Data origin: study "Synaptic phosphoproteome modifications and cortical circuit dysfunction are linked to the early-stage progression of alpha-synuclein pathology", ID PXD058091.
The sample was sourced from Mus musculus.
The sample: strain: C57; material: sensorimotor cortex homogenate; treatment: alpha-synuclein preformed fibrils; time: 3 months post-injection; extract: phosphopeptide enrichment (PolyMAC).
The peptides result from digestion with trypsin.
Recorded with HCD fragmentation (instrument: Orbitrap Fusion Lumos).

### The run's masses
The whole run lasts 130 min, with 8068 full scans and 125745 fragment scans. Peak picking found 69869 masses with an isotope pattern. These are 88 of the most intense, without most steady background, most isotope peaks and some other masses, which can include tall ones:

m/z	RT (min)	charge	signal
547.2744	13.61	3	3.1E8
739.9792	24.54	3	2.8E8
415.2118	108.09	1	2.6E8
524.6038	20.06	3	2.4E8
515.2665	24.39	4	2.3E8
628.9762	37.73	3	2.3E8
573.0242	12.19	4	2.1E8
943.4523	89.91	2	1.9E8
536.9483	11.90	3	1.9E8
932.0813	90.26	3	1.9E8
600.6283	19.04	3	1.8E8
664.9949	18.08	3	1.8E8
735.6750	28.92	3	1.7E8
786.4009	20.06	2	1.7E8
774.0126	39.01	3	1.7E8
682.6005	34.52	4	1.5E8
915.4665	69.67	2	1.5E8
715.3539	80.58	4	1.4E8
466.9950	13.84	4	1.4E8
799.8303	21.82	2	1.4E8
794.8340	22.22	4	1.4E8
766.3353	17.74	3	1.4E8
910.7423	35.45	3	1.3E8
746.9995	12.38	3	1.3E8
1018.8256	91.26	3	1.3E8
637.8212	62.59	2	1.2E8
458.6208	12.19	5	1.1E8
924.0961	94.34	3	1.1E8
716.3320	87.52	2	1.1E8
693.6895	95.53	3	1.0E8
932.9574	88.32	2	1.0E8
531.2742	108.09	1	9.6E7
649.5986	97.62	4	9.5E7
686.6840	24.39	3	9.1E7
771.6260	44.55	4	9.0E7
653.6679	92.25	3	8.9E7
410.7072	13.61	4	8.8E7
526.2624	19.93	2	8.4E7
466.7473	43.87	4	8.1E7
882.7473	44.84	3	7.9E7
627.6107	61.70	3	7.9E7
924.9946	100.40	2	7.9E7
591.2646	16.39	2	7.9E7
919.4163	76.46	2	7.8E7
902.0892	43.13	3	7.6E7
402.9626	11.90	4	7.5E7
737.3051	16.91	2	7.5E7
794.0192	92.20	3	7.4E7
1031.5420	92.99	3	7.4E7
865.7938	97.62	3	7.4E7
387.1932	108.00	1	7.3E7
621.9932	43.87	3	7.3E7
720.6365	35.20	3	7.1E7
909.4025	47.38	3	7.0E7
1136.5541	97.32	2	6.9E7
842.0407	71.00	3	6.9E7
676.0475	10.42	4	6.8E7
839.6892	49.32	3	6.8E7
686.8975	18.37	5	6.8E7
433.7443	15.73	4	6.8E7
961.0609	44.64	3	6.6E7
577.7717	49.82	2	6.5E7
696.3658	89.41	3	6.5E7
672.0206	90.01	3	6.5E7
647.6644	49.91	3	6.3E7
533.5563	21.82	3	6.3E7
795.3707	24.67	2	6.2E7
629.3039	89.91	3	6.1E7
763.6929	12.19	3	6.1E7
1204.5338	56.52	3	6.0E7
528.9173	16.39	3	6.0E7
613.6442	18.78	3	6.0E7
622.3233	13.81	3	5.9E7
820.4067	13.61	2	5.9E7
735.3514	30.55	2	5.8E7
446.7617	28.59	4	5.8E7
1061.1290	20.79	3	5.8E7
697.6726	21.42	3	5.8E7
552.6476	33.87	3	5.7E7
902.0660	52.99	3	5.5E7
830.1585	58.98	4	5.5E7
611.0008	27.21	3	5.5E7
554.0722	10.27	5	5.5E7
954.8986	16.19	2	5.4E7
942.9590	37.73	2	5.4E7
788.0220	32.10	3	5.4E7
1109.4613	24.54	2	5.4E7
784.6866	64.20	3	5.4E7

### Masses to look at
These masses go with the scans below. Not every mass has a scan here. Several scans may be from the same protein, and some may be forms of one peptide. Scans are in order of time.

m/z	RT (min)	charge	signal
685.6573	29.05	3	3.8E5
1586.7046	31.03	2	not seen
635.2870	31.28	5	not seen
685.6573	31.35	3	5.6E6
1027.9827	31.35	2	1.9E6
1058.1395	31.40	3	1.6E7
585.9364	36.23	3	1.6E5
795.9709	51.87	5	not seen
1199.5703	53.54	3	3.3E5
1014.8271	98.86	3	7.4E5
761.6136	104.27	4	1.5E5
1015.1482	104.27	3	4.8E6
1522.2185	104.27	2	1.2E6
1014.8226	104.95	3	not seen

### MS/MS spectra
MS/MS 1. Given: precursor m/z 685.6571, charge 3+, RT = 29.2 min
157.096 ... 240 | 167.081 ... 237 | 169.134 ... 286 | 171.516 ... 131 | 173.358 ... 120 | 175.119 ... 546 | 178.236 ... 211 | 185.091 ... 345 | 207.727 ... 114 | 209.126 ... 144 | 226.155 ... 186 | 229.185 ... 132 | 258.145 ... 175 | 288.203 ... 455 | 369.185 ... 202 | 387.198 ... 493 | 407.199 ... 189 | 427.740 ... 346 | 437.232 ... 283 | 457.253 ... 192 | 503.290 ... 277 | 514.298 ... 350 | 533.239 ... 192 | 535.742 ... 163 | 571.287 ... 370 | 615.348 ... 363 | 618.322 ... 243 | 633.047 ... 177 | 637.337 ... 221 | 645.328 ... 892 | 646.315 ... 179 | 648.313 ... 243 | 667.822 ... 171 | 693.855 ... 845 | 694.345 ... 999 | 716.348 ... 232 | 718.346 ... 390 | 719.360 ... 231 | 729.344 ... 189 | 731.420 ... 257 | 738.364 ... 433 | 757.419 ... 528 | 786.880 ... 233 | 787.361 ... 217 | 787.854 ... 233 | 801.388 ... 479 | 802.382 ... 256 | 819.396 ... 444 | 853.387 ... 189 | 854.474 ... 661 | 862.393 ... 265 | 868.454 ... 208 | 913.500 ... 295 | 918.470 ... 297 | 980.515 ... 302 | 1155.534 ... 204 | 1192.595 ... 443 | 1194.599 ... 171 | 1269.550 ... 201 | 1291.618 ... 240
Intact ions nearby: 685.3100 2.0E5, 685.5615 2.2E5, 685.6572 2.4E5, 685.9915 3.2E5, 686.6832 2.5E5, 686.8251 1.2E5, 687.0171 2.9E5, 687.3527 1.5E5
Match: GNKSPSPPPDGS(+79.97)PAATPEIR (confidence 99%)
Peaks accounted for:
- y1, 175.119
- y3++, 209.126
- y2, 288.203
- b4-H2O, 369.185
- b4, 387.198
- y8++, 427.740
- y4, 514.298
- b6, 571.287
- y5, 615.348
- y13-H3PO4++, 645.328
- y14-H3PO4++, 693.855
- y7, 757.419
- y8, 854.474
- y10-H3PO4, 980.515
- y12-H3PO4, 1192.595

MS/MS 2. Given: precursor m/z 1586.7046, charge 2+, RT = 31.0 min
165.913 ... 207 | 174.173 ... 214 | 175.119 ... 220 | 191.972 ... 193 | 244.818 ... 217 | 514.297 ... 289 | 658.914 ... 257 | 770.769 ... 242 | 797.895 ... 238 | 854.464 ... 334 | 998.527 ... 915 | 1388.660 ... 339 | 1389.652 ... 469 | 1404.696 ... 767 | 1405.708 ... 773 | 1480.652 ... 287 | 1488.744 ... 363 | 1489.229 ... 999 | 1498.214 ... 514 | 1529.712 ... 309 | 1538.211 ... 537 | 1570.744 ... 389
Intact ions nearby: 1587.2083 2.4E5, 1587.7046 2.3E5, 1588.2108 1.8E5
Match: AQPSDNAPEKGNKS(+79.97)PS(+79.97)PPPDGSPAATPEIR (confidence 50%); AQPS(+79.97)DNAPEKGNKSPS(+79.97)PPPDGSPAATPEIR (confidence 5%)
Peaks accounted for (best match):
- y1, 175.119
- y4, 514.297
- y8, 854.464
- y10, 998.527
- y27-H3PO4++, 1389.652
- y14, 1404.696
- y14 13C, 1405.708

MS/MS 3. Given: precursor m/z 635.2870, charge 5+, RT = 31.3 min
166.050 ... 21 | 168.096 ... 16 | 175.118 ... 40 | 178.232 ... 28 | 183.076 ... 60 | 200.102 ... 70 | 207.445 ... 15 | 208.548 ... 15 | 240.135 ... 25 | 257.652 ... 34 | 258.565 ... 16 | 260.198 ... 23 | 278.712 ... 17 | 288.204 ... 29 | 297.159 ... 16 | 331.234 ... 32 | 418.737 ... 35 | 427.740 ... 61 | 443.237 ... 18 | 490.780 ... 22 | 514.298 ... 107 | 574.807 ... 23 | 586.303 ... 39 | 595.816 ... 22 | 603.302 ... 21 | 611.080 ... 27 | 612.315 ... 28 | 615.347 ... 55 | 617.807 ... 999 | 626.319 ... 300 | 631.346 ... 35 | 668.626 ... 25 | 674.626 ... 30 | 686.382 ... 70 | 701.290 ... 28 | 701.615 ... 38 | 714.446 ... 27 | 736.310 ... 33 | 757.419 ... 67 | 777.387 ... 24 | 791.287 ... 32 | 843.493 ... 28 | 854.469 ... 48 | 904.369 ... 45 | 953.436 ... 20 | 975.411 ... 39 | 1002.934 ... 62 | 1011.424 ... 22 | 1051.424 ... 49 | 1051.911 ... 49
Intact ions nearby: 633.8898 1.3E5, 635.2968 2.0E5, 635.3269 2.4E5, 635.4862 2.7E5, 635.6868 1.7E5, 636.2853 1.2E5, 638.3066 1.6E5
Match: AQPSDNAPEKGNKS(+79.97)PSPPPDGS(+79.97)PAATPEIR (confidence 25%); AQPSDNAPEKGNKSPS(+79.97)PPPDGS(+79.97)PAATPEIR (confidence 25%); AQPSDNAPEKGNKS(+79.97)PS(+79.97)PPPDGSPAATPEIR (confidence 15%); AQPS(+79.97)DNAPEKGNKSPSPPPDGS(+79.97)PAATPEIR (confidence 10%)
Peaks accounted for (best match):
- y1, 175.118
- b2-NH3, 183.076
- b2, 200.102
- int PAA, 240.135
- y4++, 257.652
- y2, 288.204
- b3, 297.159
- y8-H2O++, 418.737
- y8++, 427.740
- y4, 514.298
- y5, 615.347
- y6, 686.382
- y7, 757.419
- y8, 854.469

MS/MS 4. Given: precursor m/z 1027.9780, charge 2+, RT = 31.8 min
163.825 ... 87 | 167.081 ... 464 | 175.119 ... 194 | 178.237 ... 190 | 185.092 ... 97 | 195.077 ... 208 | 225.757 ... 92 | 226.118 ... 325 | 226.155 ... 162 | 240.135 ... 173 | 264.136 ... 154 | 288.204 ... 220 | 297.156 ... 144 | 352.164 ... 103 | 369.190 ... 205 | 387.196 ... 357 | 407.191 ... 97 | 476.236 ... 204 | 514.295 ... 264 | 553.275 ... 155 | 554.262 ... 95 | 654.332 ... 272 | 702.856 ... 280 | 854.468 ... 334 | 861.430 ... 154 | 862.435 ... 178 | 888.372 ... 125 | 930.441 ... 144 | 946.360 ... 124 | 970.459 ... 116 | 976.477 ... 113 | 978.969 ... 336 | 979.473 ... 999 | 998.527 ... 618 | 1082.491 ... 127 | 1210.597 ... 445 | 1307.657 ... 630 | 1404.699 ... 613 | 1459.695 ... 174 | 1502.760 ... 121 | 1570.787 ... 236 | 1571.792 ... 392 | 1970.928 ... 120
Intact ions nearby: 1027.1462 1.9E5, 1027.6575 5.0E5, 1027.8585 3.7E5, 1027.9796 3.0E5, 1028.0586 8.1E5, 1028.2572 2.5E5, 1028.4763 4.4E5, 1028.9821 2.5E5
Same neutral mass as scan 1, at another charge, but 3 min later. A modification may sit on another residue here, which would move the fragments between the two sites. The peaks in common include that scan's b4, y1, y2, y4 and y8.
Match: GNKSPS(+79.97)PPPDGSPAATPEIR (confidence 85%); GNKS(+79.97)PSPPPDGSPAATPEIR (confidence 5%)
Peaks accounted for (best match):
- int SP-H2O, 167.081
- y1, 175.119
- int SP, 185.092
- int PAA, 240.135
- y2, 288.204
- b4-H2O, 369.190
- b4, 387.196
- int PPPD, 407.191
- y4, 514.295
- b6-H3PO4, 553.275
- y13++, 654.332
- y14++, 702.856
- y8, 854.468
- y10, 998.527
- y12, 1210.597
- y13, 1307.657
- y14, 1404.699
- y16-H3PO4, 1570.787
- y16-H3PO4 13C, 1571.792

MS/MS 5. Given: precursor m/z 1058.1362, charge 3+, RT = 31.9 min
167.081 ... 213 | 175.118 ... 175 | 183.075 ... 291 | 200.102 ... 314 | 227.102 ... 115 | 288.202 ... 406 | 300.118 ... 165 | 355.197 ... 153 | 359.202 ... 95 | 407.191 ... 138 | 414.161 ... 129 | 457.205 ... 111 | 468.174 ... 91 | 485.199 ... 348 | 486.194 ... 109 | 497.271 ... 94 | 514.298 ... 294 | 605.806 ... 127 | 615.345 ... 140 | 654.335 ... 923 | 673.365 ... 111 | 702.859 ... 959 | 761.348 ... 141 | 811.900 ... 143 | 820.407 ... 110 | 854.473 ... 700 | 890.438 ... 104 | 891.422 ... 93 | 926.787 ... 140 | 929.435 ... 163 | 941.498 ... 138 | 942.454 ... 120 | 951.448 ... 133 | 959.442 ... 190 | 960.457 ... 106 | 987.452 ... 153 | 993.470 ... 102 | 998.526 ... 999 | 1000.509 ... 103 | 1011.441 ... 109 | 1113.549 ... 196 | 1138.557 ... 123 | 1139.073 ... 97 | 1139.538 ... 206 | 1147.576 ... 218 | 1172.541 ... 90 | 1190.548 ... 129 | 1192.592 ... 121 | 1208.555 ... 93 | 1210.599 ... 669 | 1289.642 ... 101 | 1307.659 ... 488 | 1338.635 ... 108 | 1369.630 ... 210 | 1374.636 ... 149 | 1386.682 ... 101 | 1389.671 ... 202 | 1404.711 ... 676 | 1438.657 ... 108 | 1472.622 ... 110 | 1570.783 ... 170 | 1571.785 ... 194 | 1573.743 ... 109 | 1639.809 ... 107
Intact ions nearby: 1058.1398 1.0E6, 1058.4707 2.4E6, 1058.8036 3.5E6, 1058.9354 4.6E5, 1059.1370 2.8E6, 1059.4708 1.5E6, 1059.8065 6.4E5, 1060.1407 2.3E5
Compared with scan 1, the neutral mass is about 1117.44 Da heavier. The peaks in common include that scan's y1, y2, y4, y5 and y8.
Match: AQPSDNAPEKGNKS(+79.97)PS(+79.97)PPPDGSPAATPEIR (confidence 55%); AQPS(+79.97)DNAPEKGNKSPS(+79.97)PPPDGSPAATPEIR (confidence 25%); AQPS(+79.97)DNAPEKGNKS(+79.97)PSPPPDGSPAATPEIR (confidence 10%)
Peaks accounted for (best match):
- y1, 175.118
- b2-NH3, 183.075
- b2, 200.102
- int PE, 227.102
- y2, 288.202
- int PSD, 300.118
- int PEK, 355.197
- int PPPD, 407.191
- int PSDN, 414.161
- int PSDNA, 485.199
- y4-NH3, 497.271
- y4, 514.298
- y12++, 605.806
- y5, 615.345
- y13++, 654.335
- y14++, 702.859
- y8, 854.473
- y9, 941.498
- y10, 998.526
- y11, 1113.549
- y12-H2O, 1192.592
- y12, 1210.599
- y13-H2O, 1289.642
- y13, 1307.659
- y14, 1404.711
- y16-H3PO4, 1570.783
- y16-H3PO4 13C, 1571.785

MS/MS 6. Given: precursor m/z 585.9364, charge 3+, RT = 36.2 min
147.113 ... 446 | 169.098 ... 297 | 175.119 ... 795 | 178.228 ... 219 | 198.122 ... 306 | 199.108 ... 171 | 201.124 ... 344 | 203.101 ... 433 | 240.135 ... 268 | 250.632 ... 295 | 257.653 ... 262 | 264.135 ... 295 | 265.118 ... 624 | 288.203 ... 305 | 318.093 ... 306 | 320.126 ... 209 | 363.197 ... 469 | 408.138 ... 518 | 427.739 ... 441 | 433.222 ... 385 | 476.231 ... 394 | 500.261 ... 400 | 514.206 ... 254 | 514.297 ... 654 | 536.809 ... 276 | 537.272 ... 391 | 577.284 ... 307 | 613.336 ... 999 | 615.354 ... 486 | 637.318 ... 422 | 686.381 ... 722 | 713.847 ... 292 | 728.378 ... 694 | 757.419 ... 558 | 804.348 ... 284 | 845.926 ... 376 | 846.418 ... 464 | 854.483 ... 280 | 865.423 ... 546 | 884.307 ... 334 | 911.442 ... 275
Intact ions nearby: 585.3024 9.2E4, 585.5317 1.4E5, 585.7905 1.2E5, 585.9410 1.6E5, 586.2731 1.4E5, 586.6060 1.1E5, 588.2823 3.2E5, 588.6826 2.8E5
Compared with scan 4, the neutral mass is about 299.15 Da lighter. Recurring here: scan 4's y1, y2 and y4.
Match: S(+79.97)PSPPPDGSPAATPEIR (confidence 60%); SPS(+79.97)PPPDGSPAATPEIR (confidence 25%); SPSPPPDGS(+79.97)PAATPEIR (confidence 5%)
Peaks accounted for (best match):
- y1, 175.119
- int PAA, 240.135
- y4++, 257.653
- y2, 288.203
- y8++, 427.739
- y4, 514.297
- y6, 686.381
- y7, 757.419
- b9-H3PO4, 804.348

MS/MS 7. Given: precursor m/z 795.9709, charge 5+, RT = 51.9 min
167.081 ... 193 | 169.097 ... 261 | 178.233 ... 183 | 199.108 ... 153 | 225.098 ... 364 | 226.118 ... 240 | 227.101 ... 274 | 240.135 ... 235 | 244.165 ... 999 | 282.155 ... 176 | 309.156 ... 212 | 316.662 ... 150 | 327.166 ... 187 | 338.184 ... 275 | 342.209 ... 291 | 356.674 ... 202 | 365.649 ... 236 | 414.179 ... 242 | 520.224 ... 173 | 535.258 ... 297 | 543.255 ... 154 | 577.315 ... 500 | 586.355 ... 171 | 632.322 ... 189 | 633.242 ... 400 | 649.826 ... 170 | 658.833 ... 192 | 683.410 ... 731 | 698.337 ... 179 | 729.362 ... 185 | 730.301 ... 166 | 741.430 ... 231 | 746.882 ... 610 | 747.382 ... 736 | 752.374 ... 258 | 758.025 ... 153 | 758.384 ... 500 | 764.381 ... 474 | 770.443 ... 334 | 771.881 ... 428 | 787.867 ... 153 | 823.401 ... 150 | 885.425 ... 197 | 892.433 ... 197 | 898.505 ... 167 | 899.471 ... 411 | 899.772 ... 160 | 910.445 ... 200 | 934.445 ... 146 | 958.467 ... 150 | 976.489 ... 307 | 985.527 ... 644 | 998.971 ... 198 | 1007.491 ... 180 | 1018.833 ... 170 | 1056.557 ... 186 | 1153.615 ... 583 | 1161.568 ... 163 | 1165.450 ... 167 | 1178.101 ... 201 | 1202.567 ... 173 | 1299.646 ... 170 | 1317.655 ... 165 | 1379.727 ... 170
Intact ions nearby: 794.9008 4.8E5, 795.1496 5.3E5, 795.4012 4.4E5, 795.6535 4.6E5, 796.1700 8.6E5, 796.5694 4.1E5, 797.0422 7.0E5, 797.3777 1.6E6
Match: GNKS(+79.97)PS(+79.97)PPPDGSPAATPEIRVN(+0.98)HEPEPASGASPGATIPK (confidence 80%); GNKS(+79.97)PS(+79.97)PPPDGSPAATPEIRVNHEPEPASGASPGATIPK with an M+1 precursor (confidence 10%)
Peaks accounted for (best match):
- int PGA, 226.118
- int PAA, 240.135
- y2, 244.165
- b3-H2O, 282.155
- int SPAA, 327.166
- y7++, 342.209
- b7-H3PO4++, 365.649
- b8-H3PO4++, 414.179
- b10-H3PO4++, 520.224
- y13++, 577.315
- y6, 586.355
- b6-H3PO4, 633.242
- y7, 683.410
- b7-H3PO4, 730.301
- y8, 770.443
- y17++, 823.401
- y10, 898.505
- y11, 985.527
- y12, 1056.557
- y13, 1153.615
- y23++, 1178.101
- y26++, 1299.646
- y15, 1379.727

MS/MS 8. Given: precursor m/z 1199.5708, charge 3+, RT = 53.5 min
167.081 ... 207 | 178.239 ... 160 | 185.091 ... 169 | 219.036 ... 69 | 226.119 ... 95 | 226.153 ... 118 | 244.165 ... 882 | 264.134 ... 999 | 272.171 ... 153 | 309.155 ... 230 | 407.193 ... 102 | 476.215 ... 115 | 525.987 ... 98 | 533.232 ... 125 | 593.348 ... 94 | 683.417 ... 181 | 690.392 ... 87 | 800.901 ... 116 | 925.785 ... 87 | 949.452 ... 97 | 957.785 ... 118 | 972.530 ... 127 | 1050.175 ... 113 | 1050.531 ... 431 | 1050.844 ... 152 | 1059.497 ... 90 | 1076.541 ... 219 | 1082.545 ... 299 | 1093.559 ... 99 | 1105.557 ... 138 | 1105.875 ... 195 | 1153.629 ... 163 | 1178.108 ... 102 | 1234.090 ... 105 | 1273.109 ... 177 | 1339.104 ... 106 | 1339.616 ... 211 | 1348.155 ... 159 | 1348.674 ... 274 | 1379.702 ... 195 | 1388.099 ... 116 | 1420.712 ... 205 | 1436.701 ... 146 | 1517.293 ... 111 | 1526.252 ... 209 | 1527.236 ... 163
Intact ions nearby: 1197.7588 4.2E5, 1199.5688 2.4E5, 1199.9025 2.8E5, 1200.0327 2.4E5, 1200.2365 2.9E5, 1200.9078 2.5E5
Match: SPSPPPDGS(+79.97)PAATPEIRVN(+0.98)HEPEPASGASPGATIPK (confidence 40%); S(+79.97)PSPPPDGSPAATPEIRVNHEPEPASGASPGATIPK with an M+1 precursor (confidence 10%)
Peaks accounted for (best match):
- b2-H2O, 167.081
- b2, 185.091
- int PGA, 226.119
- y2, 244.165
- int PPPD, 407.193
- y7, 683.417
- y13, 1153.629
- y23++, 1178.108
- y15, 1379.702

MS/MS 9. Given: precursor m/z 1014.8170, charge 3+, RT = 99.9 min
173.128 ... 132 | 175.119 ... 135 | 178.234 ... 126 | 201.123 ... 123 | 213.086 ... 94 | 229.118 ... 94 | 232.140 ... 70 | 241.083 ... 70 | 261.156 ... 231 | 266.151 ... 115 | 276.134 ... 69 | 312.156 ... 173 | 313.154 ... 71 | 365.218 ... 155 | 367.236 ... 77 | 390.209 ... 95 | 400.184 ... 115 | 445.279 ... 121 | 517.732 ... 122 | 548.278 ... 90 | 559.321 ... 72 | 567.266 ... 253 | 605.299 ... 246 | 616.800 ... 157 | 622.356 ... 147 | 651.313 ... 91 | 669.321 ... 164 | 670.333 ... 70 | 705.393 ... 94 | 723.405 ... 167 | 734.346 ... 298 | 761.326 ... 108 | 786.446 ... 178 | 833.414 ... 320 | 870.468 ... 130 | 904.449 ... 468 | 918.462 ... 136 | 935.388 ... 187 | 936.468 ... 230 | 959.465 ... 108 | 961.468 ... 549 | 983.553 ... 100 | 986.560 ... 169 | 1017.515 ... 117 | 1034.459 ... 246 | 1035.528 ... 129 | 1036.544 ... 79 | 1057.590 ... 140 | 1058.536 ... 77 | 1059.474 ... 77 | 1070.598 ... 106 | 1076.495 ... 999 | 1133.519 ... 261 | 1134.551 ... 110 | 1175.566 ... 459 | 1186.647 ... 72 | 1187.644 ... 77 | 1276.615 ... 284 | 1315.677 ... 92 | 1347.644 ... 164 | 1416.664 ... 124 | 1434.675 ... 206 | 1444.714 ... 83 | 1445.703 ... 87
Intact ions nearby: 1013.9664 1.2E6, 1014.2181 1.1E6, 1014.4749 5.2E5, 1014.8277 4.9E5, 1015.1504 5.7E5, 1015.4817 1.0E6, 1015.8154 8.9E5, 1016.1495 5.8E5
Match: S(+79.97)PSQSSLPAVVVETFSATVNGAVEGSAGTGR (confidence 35%); SPSQSS(+79.97)LPAVVVETFSATVNGAVEGSAGTGR (confidence 30%); SPSQS(+79.97)SLPAVVVETFSATVNGAVEGSAGTGR (confidence 25%)
Peaks accounted for (best match):
- y1, 175.119
- y2, 232.140
- int PAVV, 367.236
- y4, 390.209
- int PSQS, 400.184
- y6, 548.278
- y7, 605.299
- b7-H3PO4, 669.321
- y8, 734.346
- y9, 833.414
- y10, 904.449
- b9, 935.388
- b10-H3PO4, 936.468
- y11, 961.468
- b10, 1034.459
- b11, 1133.519
- y16-NH3, 1416.664
Probable co-eluting peptide: TVPPAVTGVTFLSGGQSEEEASINLNAINK, 3+, precursor 1015.19. Ions: b2 201.123, y2 261.156, y4 445.279, y5 559.321, b8 723.405, y7 786.446, y9 986.560, y11 1186.647, y12 1315.677

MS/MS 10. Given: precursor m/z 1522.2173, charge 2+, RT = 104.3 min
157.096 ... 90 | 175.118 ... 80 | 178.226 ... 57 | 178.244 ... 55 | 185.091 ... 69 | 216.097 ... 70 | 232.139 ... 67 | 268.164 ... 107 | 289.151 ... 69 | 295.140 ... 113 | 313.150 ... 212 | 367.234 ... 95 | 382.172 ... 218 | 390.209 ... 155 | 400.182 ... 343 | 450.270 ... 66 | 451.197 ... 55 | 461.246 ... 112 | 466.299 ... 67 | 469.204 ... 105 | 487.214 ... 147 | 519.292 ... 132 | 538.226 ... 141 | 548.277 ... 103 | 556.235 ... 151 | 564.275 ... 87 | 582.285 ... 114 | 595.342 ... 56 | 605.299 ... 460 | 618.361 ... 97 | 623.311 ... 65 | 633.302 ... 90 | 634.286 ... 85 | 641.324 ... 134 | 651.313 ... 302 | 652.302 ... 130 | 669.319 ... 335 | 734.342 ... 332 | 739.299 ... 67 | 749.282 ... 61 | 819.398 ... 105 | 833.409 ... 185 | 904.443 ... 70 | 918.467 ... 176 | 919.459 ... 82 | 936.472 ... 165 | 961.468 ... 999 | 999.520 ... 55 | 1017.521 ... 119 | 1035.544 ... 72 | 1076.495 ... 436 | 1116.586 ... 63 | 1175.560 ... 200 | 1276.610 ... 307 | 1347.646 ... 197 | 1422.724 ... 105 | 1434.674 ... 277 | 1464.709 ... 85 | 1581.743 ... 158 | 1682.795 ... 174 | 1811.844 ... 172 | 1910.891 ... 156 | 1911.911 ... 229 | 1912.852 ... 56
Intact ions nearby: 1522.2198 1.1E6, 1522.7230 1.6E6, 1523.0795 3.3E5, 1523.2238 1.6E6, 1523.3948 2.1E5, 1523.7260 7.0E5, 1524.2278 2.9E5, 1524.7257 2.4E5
Match: SPSQSS(+79.97)LPAVVVETFSATVN(+0.98)GAVEGSAGTGR (confidence 90%)
Peaks accounted for:
- a2, 157.096
- y1, 175.118
- b2, 185.091
- int SQ, 216.097
- y2, 232.139
- int PAV, 268.164
- int PSQ-H2O, 295.140
- int PSQ, 313.150
- int PAVV, 367.234
- b4-H2O, 382.172
- y4, 390.209
- b4, 400.182
- y5, 461.246
- int PAVVV, 466.299
- b5-H2O, 469.204
- b5, 487.214
- y6, 548.277
- b6-H3PO4, 556.235
- int PAVVVE, 595.342
- y7, 605.299
- b7-H3PO4, 669.319
- y8, 734.342
- b7-H2O, 749.282
- y9, 833.409
- y10, 904.443
- b10-H3PO4, 936.472
- y11, 961.468
- b11-H3PO4, 1035.544
- y12, 1076.495
- y13, 1175.560
- y14, 1276.610
- y15, 1347.646
- y16, 1434.674
- y17, 1581.743
- y18, 1682.795
- y19, 1811.844
- y20, 1910.891

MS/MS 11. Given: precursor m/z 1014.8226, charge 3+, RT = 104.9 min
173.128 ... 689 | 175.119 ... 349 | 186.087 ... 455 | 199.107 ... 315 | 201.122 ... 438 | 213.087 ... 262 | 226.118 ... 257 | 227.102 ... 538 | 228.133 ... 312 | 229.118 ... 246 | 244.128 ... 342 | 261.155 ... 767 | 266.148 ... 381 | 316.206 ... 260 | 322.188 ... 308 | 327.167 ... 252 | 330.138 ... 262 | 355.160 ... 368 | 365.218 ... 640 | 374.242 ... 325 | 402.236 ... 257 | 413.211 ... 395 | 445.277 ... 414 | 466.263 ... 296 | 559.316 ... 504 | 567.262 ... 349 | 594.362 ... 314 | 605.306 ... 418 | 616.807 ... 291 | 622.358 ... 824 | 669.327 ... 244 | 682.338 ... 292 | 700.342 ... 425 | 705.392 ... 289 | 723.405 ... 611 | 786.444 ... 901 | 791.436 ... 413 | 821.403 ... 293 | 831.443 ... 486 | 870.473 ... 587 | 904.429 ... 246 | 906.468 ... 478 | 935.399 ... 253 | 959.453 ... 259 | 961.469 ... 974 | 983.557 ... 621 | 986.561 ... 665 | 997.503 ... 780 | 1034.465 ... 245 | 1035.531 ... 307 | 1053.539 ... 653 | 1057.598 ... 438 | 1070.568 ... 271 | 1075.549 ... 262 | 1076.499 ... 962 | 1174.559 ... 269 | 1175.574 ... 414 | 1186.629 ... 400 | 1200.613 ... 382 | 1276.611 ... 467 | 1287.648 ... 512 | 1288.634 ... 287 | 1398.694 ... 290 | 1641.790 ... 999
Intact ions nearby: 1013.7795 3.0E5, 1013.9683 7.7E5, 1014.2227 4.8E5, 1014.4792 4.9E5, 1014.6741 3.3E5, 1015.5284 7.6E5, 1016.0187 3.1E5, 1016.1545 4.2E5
Compared with scan 10, the neutral mass is about 0.97 Da lighter. The peaks in common include that scan's y1, y7 and y11.
Match: S(+79.97)PSQSSLPAVVVETFSATVNGAVEGSAGTGR (confidence 65%); SPSQS(+79.97)SLPAVVVETFSATVNGAVEGSAGTGR (confidence 10%); SPSQSS(+79.97)LPAVVVETFSATVNGAVEGSAGTGR (confidence 10%); SPS(+79.97)QSSLPAVVVETFSATVNGAVEGSAGTGR (confidence 5%)
Peaks accounted for (best match):
- y1, 175.119
- y7, 605.306
- b7-H3PO4, 669.327
- b9, 935.399
- y11, 961.469
- b10, 1034.465
- b11-H3PO4, 1035.531
- y13, 1174.559
- y25-NH3++, 1186.629

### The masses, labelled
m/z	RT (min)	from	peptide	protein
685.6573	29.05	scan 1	GNKSPSPPPDGS(+79.97)PAATPEIR	Bin1
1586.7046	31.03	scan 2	AQPSDNAPEKGNKS(+79.97)PS(+79.97)PPPDGSPAATPEIR (only a guess)	Bin1, if the peptide is right
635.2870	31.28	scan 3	AQPSDNAPEKGNKS(+79.97)PSPPPDGS(+79.97)PAATPEIR (only a guess)	Bin1, if the peptide is right
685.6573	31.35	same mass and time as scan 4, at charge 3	GNKSPS(+79.97)PPPDGSPAATPEIR (site uncertain)	Bin1
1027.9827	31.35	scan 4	GNKSPS(+79.97)PPPDGSPAATPEIR (site uncertain)	Bin1
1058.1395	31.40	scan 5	AQPSDNAPEKGNKS(+79.97)PS(+79.97)PPPDGSPAATPEIR (site uncertain)	Bin1
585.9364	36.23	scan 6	S(+79.97)PSPPPDGSPAATPEIR (site uncertain)	Bin1
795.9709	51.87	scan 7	GNKS(+79.97)PS(+79.97)PPPDGSPAATPEIRVN(+0.98)HEPEPASGASPGATIPK (uncertain)	Bin1
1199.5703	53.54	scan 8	SPSPPPDGS(+79.97)PAATPEIRVN(+0.98)HEPEPASGASPGATIPK (only a guess)	Bin1, if the peptide is right
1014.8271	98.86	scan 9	S(+79.97)PSQSSLPAVVVETFSATVNGAVEGSAGTGR (site uncertain)	a variant or close relative of Bin1
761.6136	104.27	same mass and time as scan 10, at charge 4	SPSQSS(+79.97)LPAVVVETFSATVN(+0.98)GAVEGSAGTGR	a variant or close relative of Bin1
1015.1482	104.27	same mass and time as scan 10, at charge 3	SPSQSS(+79.97)LPAVVVETFSATVN(+0.98)GAVEGSAGTGR	a variant or close relative of Bin1
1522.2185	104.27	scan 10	SPSQSS(+79.97)LPAVVVETFSATVN(+0.98)GAVEGSAGTGR	a variant or close relative of Bin1
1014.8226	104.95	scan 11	S(+79.97)PSQSSLPAVVVETFSATVNGAVEGSAGTGR (site uncertain)	a variant or close relative of Bin1

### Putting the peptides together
- Scans 1, 4, 5, 6, 7, 9, 10 and 11: 5 peptides of Myc box-dependent-interacting protein 1 (Bin1, O08539) or of its close relatives. Scans 2, 3 and 8 may belong here too.